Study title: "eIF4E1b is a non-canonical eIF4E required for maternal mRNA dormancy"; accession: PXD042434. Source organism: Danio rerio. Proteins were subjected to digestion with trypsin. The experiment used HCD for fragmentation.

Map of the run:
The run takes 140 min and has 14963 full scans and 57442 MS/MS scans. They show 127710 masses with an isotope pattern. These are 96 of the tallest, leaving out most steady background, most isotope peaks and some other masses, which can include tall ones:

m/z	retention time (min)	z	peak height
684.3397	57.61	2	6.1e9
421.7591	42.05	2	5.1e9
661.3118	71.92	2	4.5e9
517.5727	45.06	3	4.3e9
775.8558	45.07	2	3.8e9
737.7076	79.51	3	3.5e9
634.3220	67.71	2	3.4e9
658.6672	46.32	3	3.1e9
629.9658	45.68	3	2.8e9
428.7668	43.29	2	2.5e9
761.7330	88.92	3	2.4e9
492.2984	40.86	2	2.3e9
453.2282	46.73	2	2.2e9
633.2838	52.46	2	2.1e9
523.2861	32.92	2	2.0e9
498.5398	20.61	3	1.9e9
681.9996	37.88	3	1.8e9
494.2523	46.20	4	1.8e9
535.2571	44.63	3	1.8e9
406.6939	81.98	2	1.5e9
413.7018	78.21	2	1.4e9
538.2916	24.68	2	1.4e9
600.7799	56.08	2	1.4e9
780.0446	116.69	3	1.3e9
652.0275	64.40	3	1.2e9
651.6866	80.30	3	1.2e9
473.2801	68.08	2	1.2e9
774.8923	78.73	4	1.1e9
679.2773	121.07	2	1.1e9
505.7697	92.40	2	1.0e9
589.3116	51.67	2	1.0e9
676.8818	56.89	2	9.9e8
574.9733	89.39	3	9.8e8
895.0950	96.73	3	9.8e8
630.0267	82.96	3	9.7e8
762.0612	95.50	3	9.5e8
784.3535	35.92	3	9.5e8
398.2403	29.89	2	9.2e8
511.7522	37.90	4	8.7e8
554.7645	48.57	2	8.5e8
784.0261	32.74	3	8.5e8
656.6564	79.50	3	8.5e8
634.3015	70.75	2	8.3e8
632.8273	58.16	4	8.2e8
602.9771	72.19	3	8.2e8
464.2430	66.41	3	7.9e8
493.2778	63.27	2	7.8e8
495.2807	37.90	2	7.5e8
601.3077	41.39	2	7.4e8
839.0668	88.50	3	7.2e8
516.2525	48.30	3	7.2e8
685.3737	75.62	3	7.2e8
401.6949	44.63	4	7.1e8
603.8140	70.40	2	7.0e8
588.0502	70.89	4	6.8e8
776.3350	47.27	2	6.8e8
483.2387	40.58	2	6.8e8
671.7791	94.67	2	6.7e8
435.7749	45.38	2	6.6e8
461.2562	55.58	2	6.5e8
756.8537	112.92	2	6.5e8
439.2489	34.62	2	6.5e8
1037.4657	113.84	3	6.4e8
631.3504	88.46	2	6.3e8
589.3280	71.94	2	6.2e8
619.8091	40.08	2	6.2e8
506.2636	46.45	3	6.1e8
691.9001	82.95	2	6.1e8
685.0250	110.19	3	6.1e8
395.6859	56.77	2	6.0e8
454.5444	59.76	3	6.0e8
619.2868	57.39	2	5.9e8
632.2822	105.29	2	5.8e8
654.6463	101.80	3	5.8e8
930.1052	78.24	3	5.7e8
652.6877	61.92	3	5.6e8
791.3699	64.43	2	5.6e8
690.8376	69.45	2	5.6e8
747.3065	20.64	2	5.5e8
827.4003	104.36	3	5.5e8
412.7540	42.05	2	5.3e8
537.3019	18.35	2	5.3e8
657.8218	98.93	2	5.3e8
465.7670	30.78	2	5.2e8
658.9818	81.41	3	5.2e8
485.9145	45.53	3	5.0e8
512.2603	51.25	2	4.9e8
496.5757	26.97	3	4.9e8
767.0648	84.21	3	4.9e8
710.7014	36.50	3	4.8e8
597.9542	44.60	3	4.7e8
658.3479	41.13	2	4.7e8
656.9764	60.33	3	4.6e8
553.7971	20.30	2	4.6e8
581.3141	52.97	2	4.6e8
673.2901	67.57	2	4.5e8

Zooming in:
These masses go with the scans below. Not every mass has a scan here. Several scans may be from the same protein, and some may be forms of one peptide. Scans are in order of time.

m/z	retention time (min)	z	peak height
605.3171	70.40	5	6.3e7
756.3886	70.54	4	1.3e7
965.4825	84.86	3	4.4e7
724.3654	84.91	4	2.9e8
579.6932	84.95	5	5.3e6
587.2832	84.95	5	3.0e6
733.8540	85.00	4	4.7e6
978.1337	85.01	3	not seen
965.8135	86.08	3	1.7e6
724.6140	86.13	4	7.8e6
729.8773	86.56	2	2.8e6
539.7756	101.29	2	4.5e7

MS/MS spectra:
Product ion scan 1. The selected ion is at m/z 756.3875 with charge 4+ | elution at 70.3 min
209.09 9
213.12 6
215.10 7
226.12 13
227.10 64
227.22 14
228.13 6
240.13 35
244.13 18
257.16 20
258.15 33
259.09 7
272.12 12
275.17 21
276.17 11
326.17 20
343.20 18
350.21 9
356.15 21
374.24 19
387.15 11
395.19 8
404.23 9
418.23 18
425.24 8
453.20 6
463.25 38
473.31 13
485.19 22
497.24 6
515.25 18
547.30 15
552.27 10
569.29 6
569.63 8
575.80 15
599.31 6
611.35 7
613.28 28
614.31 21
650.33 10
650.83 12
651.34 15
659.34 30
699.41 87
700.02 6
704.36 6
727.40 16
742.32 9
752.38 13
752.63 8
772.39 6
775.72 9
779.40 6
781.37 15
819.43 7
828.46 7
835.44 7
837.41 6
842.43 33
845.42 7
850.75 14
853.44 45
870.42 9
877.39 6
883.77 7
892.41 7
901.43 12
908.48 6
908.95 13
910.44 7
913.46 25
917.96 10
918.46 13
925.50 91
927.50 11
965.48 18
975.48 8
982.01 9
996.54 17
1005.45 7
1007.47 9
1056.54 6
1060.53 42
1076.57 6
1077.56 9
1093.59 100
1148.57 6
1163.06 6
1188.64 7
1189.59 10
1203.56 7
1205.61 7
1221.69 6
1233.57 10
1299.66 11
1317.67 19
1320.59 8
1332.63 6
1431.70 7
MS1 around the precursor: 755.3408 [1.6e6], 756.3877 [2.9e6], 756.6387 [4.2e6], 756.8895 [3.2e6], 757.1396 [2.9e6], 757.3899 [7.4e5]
Candidate: KDVGDVLDAFKEPEEEKPAPEPEVVQK (prob. 0.99)
Ions assigned:
275.17	y2
374.24	y3
473.31	y4
699.41	y6
350.21	y6++
925.50	y8
463.25	y8++
996.54	y9
1093.59	y10
547.30	y10++
1221.69	y11
611.35	y11++
853.44	y15++
569.29	y15+++
917.96	y16++
982.01	y17++
1148.57	y20++
244.13	b2
343.20	b3
515.25	b5
614.31	b6
727.40	b7
842.43	b8
913.46	b9
1060.53	b10
1317.67	b12
659.34	b12++
772.39	b14++
901.43	b16++
965.48	b17++
700.02	b19+++
850.75	b23+++
883.77	b24+++
257.16	y2-H2O
258.15	y2-NH3
908.48	y8-NH3
1076.57	y10-NH3
908.95	y16-H2O++
226.12	b2-H2O
227.10	b2-NH3
326.17	b3-NH3
497.24	b5-H2O
1299.66	b12-H2O
650.33	b12-H2O++
215.10	internal DV
228.13	internal VQ
259.09	internal EE
272.12	internal DVG
276.17	internal FK
356.15	internal EPE
387.15	internal DVGD
395.19	internal PAPE
425.24	internal PEVV
453.20	internal PEPE
485.19	internal EPEE
552.27	internal PEPEV
613.28	internal PEEEK
651.34	internal PEPEVV
569.63	y15+++ 13C
650.83	b12-H2O++ 13C
918.46	y16++ 13C

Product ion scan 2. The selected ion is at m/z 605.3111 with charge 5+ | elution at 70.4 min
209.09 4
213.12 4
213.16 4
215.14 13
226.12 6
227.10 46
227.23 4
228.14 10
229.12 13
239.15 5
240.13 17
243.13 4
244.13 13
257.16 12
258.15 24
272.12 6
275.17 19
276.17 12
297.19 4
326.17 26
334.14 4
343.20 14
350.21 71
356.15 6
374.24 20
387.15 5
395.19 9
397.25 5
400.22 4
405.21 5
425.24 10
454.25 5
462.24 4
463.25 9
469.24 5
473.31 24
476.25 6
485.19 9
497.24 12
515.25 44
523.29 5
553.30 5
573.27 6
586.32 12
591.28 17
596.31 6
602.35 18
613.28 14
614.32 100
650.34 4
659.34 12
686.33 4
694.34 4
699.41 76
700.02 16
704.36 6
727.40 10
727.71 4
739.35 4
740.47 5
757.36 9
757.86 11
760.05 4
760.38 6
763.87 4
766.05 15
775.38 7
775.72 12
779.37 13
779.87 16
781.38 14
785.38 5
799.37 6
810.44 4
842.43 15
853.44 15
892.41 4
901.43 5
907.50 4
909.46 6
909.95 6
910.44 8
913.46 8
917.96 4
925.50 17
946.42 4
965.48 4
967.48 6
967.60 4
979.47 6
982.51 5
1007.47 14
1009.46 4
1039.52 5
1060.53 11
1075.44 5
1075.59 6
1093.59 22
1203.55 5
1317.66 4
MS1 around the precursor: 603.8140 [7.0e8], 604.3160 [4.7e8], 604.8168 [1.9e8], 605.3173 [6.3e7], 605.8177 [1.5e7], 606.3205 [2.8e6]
The same neutral mass as scan 1, at another charge and at about the same time. Shared peaks include that scan's y4, y6, y6++, y8, y8++, y10, y15++ and y16++.
Candidate: KDVGDVLDAFKEPEEEKPAPEPEVVQK (prob. 0.99)
Ions assigned:
275.17	y2
374.24	y3
473.31	y4
602.35	y5
699.41	y6
350.21	y6++
925.50	y8
463.25	y8++
1093.59	y10
853.44	y15++
917.96	y16++
727.71	y19+++
766.05	y20+++
244.13	b2
343.20	b3
400.22	b4
515.25	b5
614.32	b6
727.40	b7
842.43	b8
913.46	b9
1060.53	b10
1317.66	b12
659.34	b12++
901.43	b16++
965.48	b17++
700.02	b19+++
775.38	b21+++
257.16	y2-H2O
258.15	y2-NH3
810.44	y7-H2O
907.50	y8-H2O
454.25	y8-H2O++
226.12	b2-H2O
227.10	b2-NH3
326.17	b3-NH3
497.24	b5-H2O
596.31	b6-H2O
650.34	b12-H2O++
763.87	b14-NH3++
586.32	a6
213.16	internal VL
228.14	internal VQ
229.12	internal LD
272.12	internal DVG
276.17	internal FK
297.19	internal KPA
334.14	internal DAF
356.15	internal EPE
387.15	internal DVGD
395.19	internal PAPE
405.21	internal FKE
425.24	internal PEVV
462.24	internal DAFK
476.25	internal AFKE
485.19	internal EPEE
553.30	internal PEVVQ
613.28	internal PEEEK
775.72	b21+++ 13C

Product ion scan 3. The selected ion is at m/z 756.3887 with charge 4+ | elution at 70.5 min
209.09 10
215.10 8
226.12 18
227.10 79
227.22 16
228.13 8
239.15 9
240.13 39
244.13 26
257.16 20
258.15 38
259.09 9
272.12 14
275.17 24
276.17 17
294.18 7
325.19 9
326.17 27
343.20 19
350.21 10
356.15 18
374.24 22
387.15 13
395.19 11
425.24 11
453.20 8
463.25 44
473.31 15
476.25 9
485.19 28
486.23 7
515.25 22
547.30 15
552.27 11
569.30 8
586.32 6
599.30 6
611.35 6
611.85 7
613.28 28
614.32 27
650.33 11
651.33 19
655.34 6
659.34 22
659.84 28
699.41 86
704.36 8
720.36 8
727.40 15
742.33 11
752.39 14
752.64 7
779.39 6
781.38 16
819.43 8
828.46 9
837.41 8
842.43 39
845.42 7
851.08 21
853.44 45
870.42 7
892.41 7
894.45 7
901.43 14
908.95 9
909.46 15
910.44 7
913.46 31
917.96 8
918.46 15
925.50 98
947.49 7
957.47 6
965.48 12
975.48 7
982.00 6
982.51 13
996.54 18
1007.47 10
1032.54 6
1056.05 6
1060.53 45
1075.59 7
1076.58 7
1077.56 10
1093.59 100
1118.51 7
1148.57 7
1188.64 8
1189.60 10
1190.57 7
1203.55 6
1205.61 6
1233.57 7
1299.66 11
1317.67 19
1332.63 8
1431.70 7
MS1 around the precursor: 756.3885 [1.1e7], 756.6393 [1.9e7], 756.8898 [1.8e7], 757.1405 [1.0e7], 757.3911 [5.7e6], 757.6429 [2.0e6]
Same precursor as scan 1 and at about the same time. The peaks in common include that scan's y10, y10++, y11++, y15++, y15+++, y16++, y17++ and y20++.
Candidate: KDVGDVLDAFKEPEEEKPAPEPEVVQK (prob. 0.99)
Ions assigned:
275.17	y2
374.24	y3
473.31	y4
699.41	y6
350.21	y6++
828.46	y7
925.50	y8
463.25	y8++
996.54	y9
1093.59	y10
547.30	y10++
611.35	y11++
853.44	y15++
569.30	y15+++
917.96	y16++
982.00	y17++
1148.57	y20++
244.13	b2
343.20	b3
515.25	b5
614.32	b6
727.40	b7
842.43	b8
913.46	b9
1060.53	b10
1188.64	b11
1317.67	b12
659.34	b12++
901.43	b16++
965.48	b17++
257.16	y2-H2O
258.15	y2-NH3
1075.59	y10-H2O
908.95	y16-H2O++
226.12	b2-H2O
227.10	b2-NH3
325.19	b3-H2O
326.17	b3-NH3
1299.66	b12-H2O
650.33	b12-H2O++
586.32	a6
1032.54	a10
215.10	internal DV
228.13	internal VQ
259.09	internal EE
272.12	internal DVG
276.17	internal FK
356.15	internal EPE
387.15	internal DVGD
395.19	internal PAPE
425.24	internal PEVV
453.20	internal PEPE
476.25	internal AFKE
485.19	internal EPEE
552.27	internal PEPEV
613.28	internal PEEEK
651.33	internal PEPEVV
611.85	y11++ 13C
659.84	b12++ 13C
909.46	y16-H2O++ 13C
918.46	y16++ 13C
982.51	y17++ 13C
1076.58	y10-H2O 13C

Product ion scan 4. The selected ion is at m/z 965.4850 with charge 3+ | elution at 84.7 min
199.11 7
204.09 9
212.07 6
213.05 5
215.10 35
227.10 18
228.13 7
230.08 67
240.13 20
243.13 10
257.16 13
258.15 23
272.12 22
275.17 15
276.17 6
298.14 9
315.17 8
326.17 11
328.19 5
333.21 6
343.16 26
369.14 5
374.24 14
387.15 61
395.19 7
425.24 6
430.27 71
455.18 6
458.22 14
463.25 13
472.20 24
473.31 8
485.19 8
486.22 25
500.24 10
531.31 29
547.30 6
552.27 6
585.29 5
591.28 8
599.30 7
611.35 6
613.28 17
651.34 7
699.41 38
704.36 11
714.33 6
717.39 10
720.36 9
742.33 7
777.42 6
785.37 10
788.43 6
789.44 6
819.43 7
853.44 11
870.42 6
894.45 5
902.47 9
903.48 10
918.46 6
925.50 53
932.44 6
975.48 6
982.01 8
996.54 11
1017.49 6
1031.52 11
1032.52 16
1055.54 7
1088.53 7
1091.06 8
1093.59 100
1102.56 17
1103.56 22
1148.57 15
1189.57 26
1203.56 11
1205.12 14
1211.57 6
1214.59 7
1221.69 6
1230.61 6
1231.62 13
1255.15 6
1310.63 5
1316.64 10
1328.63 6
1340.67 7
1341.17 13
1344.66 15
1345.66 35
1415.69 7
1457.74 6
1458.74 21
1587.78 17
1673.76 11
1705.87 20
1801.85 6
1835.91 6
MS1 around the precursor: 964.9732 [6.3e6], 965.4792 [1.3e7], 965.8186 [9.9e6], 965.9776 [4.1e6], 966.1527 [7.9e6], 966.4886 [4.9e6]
Against scan 2, this peptide measures about 128.09 Da lighter. The peaks in common include scan 2's y2, y3, y4, y6, y8, y8++, y10 and y15++. Moved by the same mass: scan 2's b5 to 387.15 (b4 here), b6 to 486.22 (b5 here), b7 to 599.30 (b6 here), b8 to 714.33 (b7 here), b9 to 785.37 (b8 here).
Candidate: DVGDVLDAFKEPEEEKPAPEPEVVQK (prob. 0.99)
Ions assigned:
275.17	y2
374.24	y3
473.31	y4
699.41	y6
925.50	y8
463.25	y8++
996.54	y9
1093.59	y10
547.30	y10++
1221.69	y11
611.35	y11++
1705.87	y15
853.44	y15++
982.01	y17++
1055.54	y18++
1091.06	y19++
1148.57	y20++
1205.12	y21++
1340.67	y24++
215.10	b2
272.12	b3
387.15	b4
486.22	b5
599.30	b6
714.33	b7
785.37	b8
932.44	b9
1189.57	b11
1673.76	b15
1801.85	b16
1211.57	b22++
1310.63	b24++
257.16	y2-H2O
258.15	y2-NH3
369.14	b4-H2O
458.22	a5
199.11	internal EP-CO
227.10	internal EP
228.13	internal VQ
276.17	internal FK
298.14	internal APE
326.17	internal PEV
328.19	internal DVL
395.19	internal PAPE
425.24	internal PEVV
485.19	internal EPEE
552.27	internal PEPEV
613.28	internal PEEEK
651.34	internal PEPEVV
1341.17	y24++ 13C
Likely co-fragmented peptide: DNIELNQAENAWTPSVK (2+), giving b2 230.08, y3 333.21, b3 343.16, y4 430.27, b4 472.20, y5 531.31, b5 585.29, y6 717.39, y7 788.43, y8 902.47, y9 1031.52, y10 1102.56, y11 1230.61, y12 1344.66, y13 1457.74

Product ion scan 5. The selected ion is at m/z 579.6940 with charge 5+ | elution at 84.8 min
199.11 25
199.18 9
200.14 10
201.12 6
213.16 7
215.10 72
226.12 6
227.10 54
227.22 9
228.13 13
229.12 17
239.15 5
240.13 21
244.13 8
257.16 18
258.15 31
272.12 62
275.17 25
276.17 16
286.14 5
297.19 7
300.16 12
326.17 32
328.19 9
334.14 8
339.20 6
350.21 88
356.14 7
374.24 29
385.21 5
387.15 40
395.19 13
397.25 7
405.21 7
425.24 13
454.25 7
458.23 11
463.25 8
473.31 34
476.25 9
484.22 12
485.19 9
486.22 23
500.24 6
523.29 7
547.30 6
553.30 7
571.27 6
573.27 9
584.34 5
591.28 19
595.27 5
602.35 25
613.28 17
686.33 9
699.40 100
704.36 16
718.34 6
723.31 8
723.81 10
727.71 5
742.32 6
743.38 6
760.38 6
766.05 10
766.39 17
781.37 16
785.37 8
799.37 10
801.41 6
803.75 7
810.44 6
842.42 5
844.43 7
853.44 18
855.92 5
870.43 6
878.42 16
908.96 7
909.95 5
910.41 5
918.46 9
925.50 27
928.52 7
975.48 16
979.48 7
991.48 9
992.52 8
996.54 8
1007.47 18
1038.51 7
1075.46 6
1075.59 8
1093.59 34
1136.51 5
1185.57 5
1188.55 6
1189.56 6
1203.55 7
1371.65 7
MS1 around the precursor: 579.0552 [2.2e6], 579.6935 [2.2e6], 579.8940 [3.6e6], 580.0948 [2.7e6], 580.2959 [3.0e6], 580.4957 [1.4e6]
Same neutral mass as scan 4, in a different charge state and at about the same time. The peaks in common include scan 4's y4, y6, y8, y8++, y9, y10, y10++ and y15++.
Candidate: DVGDVLDAFKEPEEEKPAPEPEVVQK (prob. 0.99)
Ions assigned:
275.17	y2
374.24	y3
473.31	y4
602.35	y5
699.40	y6
350.21	y6++
925.50	y8
463.25	y8++
996.54	y9
1093.59	y10
547.30	y10++
853.44	y15++
727.71	y19+++
766.05	y20+++
803.75	y21+++
215.10	b2
272.12	b3
387.15	b4
486.22	b5
785.37	b8
257.16	y2-H2O
258.15	y2-NH3
584.34	y5-H2O
810.44	y7-H2O
454.25	y8-H2O++
1075.59	y10-H2O
844.43	y15-H2O++
908.96	y16-H2O++
244.13	a3
458.23	a5
199.11	internal EP-CO
200.14	internal VQ-CO
201.12	internal LD-CO
213.16	internal VL
227.10	internal EP
228.13	internal VQ
229.12	internal LD
276.17	internal FK
297.19	internal KPA
300.16	internal LDA
326.17	internal PEV
328.19	internal DVL
334.14	internal DAF
356.14	internal EPE
385.21	internal GDVL
395.19	internal PAPE
405.21	internal FKE
425.24	internal PEVV
476.25	internal AFKE
485.19	internal EPEE
553.30	internal PEVVQ
613.28	internal PEEEK
766.39	y20+++ 13C

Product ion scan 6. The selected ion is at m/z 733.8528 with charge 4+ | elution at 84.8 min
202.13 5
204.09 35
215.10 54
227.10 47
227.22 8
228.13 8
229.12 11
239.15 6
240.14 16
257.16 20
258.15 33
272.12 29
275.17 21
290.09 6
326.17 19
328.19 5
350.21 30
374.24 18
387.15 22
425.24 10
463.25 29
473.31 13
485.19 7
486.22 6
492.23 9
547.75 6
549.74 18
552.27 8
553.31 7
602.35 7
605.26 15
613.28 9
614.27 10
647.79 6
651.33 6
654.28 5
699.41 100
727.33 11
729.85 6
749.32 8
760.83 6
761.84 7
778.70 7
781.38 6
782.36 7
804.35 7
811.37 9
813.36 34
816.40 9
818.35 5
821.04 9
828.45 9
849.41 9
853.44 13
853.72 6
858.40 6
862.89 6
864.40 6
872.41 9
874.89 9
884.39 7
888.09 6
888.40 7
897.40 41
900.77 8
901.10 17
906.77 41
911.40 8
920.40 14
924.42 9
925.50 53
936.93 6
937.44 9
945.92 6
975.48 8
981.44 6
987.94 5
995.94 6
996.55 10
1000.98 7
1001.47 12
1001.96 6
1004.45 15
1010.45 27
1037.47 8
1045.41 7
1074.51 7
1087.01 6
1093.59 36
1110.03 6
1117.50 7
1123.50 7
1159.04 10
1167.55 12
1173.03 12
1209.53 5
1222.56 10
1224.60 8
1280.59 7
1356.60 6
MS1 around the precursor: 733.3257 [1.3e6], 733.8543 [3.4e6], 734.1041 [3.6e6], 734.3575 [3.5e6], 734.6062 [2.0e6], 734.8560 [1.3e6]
Against scan 5, the neutral mass is about 37.95 Da heavier. The peaks in common include that scan's y5, y6, y6++, y8, y8++, y9, y10 and y15++. Moved by the same mass, divided by the ion's charge: that scan's y20+++ to 778.70, y21+++ to 816.40.
Candidate: DVGDVLDAFKEPEEEKPAPEPEVVQK plus a potassium ion in place of a proton (+37.956 Da), site not determined (prob. 0.90)
Ions assigned:
275.17	y2
374.24	y3
473.31	y4
602.35	y5
699.41	y6
350.21	y6++
828.45	y7
925.50	y8
463.25	y8++
996.55	y9
1093.59	y10
853.44	y15++
936.93	y16++
1000.98	y17++
1074.51	y18++
1110.03	y19++
1167.55	y20++
778.70	y20+++
816.40	y21+++
849.41	y22+++
906.77	y24+++
215.10	b2
272.12	b3
387.15	b4
486.22	b5
614.27	b11++
727.33	b13++
920.40	b16++
1004.45	b18++
1117.50	b20++
853.72	b23+++
257.16	y2-H2O
258.15	y2-NH3
1159.04	y20-NH3++
1209.53	b11-H2O
605.26	b11-H2O++
654.28	b12-NH3++
911.40	b16-H2O++
995.94	b18-NH3++
227.10	internal PE
228.13	internal VQ
229.12	internal LD
326.17	internal PEV
328.19	internal DVL
425.24	internal PEVV
485.19	internal PEEE
552.27	internal PEPEV
613.28	internal PEEEK
651.33	internal PEPEVV
937.44	y16++ 13C

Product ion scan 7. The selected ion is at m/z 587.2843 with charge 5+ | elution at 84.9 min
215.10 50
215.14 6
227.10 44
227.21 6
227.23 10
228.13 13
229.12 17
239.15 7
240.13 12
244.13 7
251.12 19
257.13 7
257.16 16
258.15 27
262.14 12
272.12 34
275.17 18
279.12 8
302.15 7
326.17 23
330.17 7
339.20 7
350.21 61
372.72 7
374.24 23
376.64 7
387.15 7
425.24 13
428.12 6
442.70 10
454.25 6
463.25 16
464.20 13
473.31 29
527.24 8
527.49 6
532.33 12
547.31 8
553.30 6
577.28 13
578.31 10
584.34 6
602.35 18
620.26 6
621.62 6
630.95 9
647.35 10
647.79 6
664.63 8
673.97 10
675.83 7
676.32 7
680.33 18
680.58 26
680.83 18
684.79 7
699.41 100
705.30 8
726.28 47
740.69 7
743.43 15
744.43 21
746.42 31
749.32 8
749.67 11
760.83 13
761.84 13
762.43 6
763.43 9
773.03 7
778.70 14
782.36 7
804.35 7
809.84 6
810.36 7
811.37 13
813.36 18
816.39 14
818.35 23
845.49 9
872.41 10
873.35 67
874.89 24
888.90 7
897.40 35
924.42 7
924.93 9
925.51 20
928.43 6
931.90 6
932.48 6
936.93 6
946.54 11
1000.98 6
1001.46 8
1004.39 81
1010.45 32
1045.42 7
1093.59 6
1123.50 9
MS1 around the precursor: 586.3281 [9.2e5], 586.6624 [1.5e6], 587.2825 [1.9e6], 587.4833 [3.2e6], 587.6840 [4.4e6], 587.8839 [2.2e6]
Same neutral mass as scan 6, in a different charge state and at about the same time. A modification may sit on another residue here, which would move the fragments between the two sites. Shared peaks include scan 6's y6++, y8, y8++, y10, y16++, y17++, y20+++ and y21+++.
Candidate: DVGDVLDAFKEPEEEKPAPEPEVVQK + a potassium ion in place of a proton (+37.956 Da) (site open) (prob. 0.90)
Ions assigned:
275.17	y2
374.24	y3
473.31	y4
602.35	y5
699.41	y6
350.21	y6++
925.51	y8
463.25	y8++
1093.59	y10
872.41	y15++
936.93	y16++
1000.98	y17++
778.70	y20+++
816.39	y21+++
215.10	b2
272.12	b3
387.15	b4
257.16	y2-H2O
258.15	y2-NH3
584.34	y5-H2O
454.25	y8-H2O++
928.43	y16-NH3++
244.13	a3
326.17	internal PEV
425.24	internal PEVV
553.30	internal PEVVQ

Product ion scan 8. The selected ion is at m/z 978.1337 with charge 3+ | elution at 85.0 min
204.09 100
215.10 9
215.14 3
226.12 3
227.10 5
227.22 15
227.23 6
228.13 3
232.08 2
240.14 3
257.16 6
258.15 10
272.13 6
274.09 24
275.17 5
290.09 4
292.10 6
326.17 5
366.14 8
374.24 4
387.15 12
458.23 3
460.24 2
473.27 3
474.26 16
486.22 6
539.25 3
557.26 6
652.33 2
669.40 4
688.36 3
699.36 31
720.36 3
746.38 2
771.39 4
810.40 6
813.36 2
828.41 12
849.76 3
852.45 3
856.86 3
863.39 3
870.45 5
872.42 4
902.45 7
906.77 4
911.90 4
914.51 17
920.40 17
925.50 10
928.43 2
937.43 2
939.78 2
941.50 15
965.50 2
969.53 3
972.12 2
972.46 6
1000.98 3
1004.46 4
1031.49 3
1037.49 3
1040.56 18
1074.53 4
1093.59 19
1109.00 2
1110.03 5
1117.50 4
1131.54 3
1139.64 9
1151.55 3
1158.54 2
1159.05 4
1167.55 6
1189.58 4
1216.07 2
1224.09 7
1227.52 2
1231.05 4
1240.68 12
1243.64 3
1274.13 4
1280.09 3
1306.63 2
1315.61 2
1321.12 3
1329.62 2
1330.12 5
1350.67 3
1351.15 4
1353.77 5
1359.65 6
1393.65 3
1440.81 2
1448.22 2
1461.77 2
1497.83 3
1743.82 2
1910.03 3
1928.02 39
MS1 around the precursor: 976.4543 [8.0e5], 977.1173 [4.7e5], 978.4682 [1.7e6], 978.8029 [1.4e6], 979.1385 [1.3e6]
Relative to scan 5, this peptide measures about 37.95 Da heavier. The peaks in common include that scan's b2, b3, b4, b5, y2, y3, y8 and y10. Moved by the same mass, divided by the ion's charge: that scan's y15++ to 872.42.
Candidate: DVGDVLDAFKEPEEEKPAPEPEVVQK plus a calcium ion in place of two protons (+37.947 Da), site not determined (prob. 0.90)
Ions assigned:
275.17	y2
374.24	y3
925.50	y8
1093.59	y10
1743.82	y15
872.42	y15++
1000.98	y17++
1074.53	y18++
1110.03	y19++
1167.55	y20++
1224.09	y21++
1359.65	y24++
906.77	y24+++
215.10	b2
272.13	b3
387.15	b4
486.22	b5
1189.58	b11
920.40	b16++
1004.46	b18++
1117.50	b20++
1280.09	b23++
1329.62	b24++
1393.65	b25++
257.16	y2-H2O
258.15	y2-NH3
1461.77	y13-H2O
928.43	y16-NH3++
1158.54	y20-H2O++
1159.05	y20-NH3++
1351.15	y24-NH3++
911.90	b16-NH3++
1321.12	b24-NH3++
458.23	a5
972.12	precursor-H2O+++
972.46	precursor-NH3+++
326.17	internal PEV
1330.12	b24++ 13C

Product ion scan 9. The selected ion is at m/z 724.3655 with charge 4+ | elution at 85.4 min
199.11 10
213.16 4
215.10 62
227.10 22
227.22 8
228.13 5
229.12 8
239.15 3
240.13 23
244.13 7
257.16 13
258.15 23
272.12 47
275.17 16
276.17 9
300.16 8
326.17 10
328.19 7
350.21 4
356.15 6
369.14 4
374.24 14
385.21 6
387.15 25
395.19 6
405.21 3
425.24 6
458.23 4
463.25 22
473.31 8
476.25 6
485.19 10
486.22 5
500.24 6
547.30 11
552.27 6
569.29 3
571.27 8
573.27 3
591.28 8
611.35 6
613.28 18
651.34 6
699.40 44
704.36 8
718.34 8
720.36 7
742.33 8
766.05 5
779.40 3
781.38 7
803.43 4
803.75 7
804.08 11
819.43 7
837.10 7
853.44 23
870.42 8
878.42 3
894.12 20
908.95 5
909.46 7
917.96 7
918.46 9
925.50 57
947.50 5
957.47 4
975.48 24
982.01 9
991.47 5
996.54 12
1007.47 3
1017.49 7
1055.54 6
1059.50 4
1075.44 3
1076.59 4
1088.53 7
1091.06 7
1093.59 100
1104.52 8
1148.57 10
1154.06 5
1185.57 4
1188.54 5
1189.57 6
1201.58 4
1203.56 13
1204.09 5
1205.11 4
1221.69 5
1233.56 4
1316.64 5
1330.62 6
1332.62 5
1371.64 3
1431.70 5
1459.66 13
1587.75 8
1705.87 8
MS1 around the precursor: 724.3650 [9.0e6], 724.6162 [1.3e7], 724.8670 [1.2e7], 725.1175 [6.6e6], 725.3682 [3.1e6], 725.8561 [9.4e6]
The same neutral mass as scan 4, at another charge. The peaks in common include that scan's y11++, y15, y15++, y17++, y18++, y19++, y20++ and y21++.
Candidate: DVGDVLDAFKEPEEEKPAPEPEVVQK (prob. 0.99)
Ions assigned:
275.17	y2
374.24	y3
473.31	y4
699.40	y6
350.21	y6++
925.50	y8
463.25	y8++
996.54	y9
1093.59	y10
547.30	y10++
1221.69	y11
611.35	y11++
1705.87	y15
853.44	y15++
569.29	y15+++
917.96	y16++
982.01	y17++
1055.54	y18++
1091.06	y19++
1148.57	y20++
766.05	y20+++
1205.11	y21++
803.75	y21+++
894.12	y24+++
215.10	b2
272.12	b3
387.15	b4
486.22	b5
1189.57	b11
257.16	y2-H2O
258.15	y2-NH3
908.95	y16-H2O++
369.14	b4-H2O
244.13	a3
458.23	a5
199.11	internal EP-CO
213.16	internal VL
227.10	internal EP
228.13	internal VQ
229.12	internal LD
276.17	internal FK
300.16	internal LDA
326.17	internal PEV
328.19	internal DVL
356.15	internal EPE
385.21	internal GDVL
395.19	internal PAPE
405.21	internal FKE
425.24	internal PEVV
476.25	internal AFKE
485.19	internal EPEE
552.27	internal PEPEV
613.28	internal PEEEK
651.34	internal PEPEVV
804.08	y21+++ 13C
909.46	y16-H2O++ 13C
918.46	y16++ 13C

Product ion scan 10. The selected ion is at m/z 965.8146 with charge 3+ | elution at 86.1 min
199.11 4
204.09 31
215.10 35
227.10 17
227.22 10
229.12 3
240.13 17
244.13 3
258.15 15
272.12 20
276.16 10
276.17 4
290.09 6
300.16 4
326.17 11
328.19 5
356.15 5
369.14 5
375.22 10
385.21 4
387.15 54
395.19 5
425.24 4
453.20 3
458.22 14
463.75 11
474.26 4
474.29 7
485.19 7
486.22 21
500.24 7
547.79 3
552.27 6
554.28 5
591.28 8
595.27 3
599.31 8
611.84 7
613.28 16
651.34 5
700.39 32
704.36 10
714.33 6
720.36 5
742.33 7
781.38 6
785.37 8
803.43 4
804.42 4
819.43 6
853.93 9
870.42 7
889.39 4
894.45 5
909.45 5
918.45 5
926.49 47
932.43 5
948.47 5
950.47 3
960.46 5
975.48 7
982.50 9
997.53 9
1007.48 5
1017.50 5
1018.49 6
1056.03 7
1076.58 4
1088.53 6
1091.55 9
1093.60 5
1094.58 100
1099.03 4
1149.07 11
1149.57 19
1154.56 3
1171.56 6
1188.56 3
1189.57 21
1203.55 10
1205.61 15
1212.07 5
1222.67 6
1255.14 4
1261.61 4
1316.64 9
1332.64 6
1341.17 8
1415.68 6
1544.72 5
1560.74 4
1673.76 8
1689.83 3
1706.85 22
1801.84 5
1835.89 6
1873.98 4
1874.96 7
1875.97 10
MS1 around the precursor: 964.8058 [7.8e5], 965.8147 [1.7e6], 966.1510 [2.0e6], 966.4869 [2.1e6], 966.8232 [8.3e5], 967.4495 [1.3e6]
Relative to scan 5, the neutral mass is about 0.99 Da heavier. Recurring here: scan 5's b2, b3, b4, b5 and b8. Shifted by that mass: scan 5's y2 to 276.16, y3 to 375.22, y4 to 474.29, y6 to 700.39, y8 to 926.49.
Candidate: DVGDVLDAFKEPEEEKPAPEPEVVQ(+0.98)K (prob. 0.99)
Ions assigned:
276.16	y2
375.22	y3
474.29	y4
700.39	y6
926.49	y8
463.75	y8++
997.53	y9
1094.58	y10
547.79	y10++
1222.67	y11
611.84	y11++
1706.85	y15
853.93	y15++
1835.89	y16
918.45	y16++
982.50	y17++
1056.03	y18++
1091.55	y19++
1149.07	y20++
1205.61	y21++
1255.14	y22++
1341.17	y24++
894.45	y24+++
215.10	b2
272.12	b3
387.15	b4
486.22	b5
599.31	b6
714.33	b7
785.37	b8
932.43	b9
1189.57	b11
1415.68	b13
1544.72	b14
1673.76	b15
1801.84	b16
258.15	y2-H2O
909.45	y8-NH3
1689.83	y15-NH3
369.14	b4-H2O
1171.56	b11-H2O
244.13	a3
458.22	a5
199.11	internal EP-CO
227.10	internal EP
229.12	internal LD
276.17	internal FK
300.16	internal LDA
326.17	internal PEV
328.19	internal DVL
356.15	internal EPE
385.21	internal GDVL
395.19	internal PAPE
425.24	internal PEVV
453.20	internal PEPE
485.19	internal EPEE
552.27	internal PEPEV
554.28	internal PEVVQ(+0.98)
613.28	internal PEEEK
651.34	internal PEPEVV
1149.57	y20++ 13C

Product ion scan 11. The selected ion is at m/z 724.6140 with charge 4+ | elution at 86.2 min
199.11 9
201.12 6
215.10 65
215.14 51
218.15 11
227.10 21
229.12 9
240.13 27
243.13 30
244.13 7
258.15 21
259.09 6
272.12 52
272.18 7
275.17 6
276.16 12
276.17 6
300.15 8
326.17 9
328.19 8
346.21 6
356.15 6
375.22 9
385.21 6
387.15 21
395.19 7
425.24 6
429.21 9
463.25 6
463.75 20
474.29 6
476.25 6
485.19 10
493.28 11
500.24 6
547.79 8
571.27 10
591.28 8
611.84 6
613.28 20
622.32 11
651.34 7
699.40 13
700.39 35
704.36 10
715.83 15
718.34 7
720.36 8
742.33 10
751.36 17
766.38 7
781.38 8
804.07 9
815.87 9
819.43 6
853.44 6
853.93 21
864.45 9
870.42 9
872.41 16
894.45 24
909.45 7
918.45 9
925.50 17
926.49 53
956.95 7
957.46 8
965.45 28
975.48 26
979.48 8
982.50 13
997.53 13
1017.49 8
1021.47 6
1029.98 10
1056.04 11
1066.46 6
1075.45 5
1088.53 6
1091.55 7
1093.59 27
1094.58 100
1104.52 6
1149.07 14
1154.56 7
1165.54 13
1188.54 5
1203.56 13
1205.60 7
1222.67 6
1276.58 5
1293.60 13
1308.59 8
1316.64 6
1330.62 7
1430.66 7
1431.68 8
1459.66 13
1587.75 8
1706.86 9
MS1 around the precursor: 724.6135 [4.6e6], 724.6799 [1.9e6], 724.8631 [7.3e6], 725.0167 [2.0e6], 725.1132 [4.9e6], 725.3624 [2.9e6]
The same neutral mass as scan 10, at another charge and at about the same time. The peaks in common include that scan's y15++, y16++, y17++, y18++, y19++, y20++, y21++ and y24+++.
Candidate: DVGDVLDAFKEPEEEKPAPEPEVVQ(+0.98)K (prob. 0.98)
Ions assigned:
276.16	y2
375.22	y3
474.29	y4
700.39	y6
926.49	y8
463.75	y8++
997.53	y9
1094.58	y10
547.79	y10++
1222.67	y11
611.84	y11++
1706.86	y15
853.93	y15++
918.45	y16++
982.50	y17++
1056.04	y18++
704.36	y18+++
1091.55	y19++
1149.07	y20++
766.38	y20+++
1205.60	y21++
804.07	y21+++
894.45	y24+++
215.10	b2
272.12	b3
387.15	b4
258.15	y2-H2O
244.13	a3
720.36	precursor-NH3++++
199.11	internal EP-CO
201.12	internal LD-CO
227.10	internal EP
229.12	internal LD
259.09	internal EE
276.17	internal FK
326.17	internal PEV
328.19	internal DVL
356.15	internal EPE
385.21	internal GDVL
395.19	internal PAPE
425.24	internal PEVV
476.25	internal AFKE
485.19	internal EPEE
613.28	internal PEEEK
651.34	internal PEPEVV

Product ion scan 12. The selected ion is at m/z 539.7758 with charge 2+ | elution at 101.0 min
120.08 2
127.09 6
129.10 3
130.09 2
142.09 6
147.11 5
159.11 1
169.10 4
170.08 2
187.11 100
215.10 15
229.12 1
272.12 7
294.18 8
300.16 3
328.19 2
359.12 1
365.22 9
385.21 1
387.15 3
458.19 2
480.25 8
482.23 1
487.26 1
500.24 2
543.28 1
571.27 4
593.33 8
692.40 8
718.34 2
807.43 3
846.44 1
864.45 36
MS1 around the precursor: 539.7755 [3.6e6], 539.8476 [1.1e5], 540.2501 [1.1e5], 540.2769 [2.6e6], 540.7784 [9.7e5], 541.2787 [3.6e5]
Against scan 9, this peptide measures about 1815.90 Da lighter. The peaks in common include that scan's b2, b3 and b4.
Candidate: DVGDVLDAFK (prob. 0.99)
Ions assigned:
147.11	y1
294.18	y2
365.22	y3
480.25	y4
593.33	y5
692.40	y6
807.43	y7
864.45	y8
215.10	b2
272.12	b3
387.15	b4
129.10	y1-H2O
130.09	y1-NH3
846.44	y8-H2O
187.11	a2
229.12	internal LD
300.16	internal LDA
328.19	internal DVL
385.21	internal GDVL
120.08	Imm-F

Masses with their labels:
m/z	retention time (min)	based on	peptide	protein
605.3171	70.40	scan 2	KDVGDVLDAFKEPEEEKPAPEPEVVQK	eif4g1a
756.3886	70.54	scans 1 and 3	KDVGDVLDAFKEPEEEKPAPEPEVVQK	eif4g1a
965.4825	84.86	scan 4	DVGDVLDAFKEPEEEKPAPEPEVVQK	eif4g1a
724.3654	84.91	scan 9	DVGDVLDAFKEPEEEKPAPEPEVVQK	eif4g1a
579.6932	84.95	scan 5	DVGDVLDAFKEPEEEKPAPEPEVVQK	eif4g1a
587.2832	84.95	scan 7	DVGDVLDAFKEPEEEKPAPEPEVVQK, carrying a potassium ion in place of a proton (+37.956 Da) at an undetermined site	eif4g1a
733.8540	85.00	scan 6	DVGDVLDAFKEPEEEKPAPEPEVVQK, carrying a potassium ion in place of a proton (+37.956 Da) at an undetermined site	eif4g1a
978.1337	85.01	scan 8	DVGDVLDAFKEPEEEKPAPEPEVVQK plus a calcium ion in place of two protons (+37.947 Da), site not determined	eif4g1a
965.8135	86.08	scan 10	DVGDVLDAFKEPEEEKPAPEPEVVQ(+0.98)K	eif4g1a
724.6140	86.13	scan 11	DVGDVLDAFKEPEEEKPAPEPEVVQ(+0.98)K	eif4g1a
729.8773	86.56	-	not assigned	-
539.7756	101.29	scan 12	DVGDVLDAFK	eif4g1a

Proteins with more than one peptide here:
- Scans 1, 2, 3, 4, 5, 6, 7, 8, 9, 10, 11 and 12: 3 peptides of Eukaryotic translation initiation factor 4 gamma 1a isoform X1 (eif4g1a, A0A8M3B020). These scans cover residues 564-590 of its 1640 residues.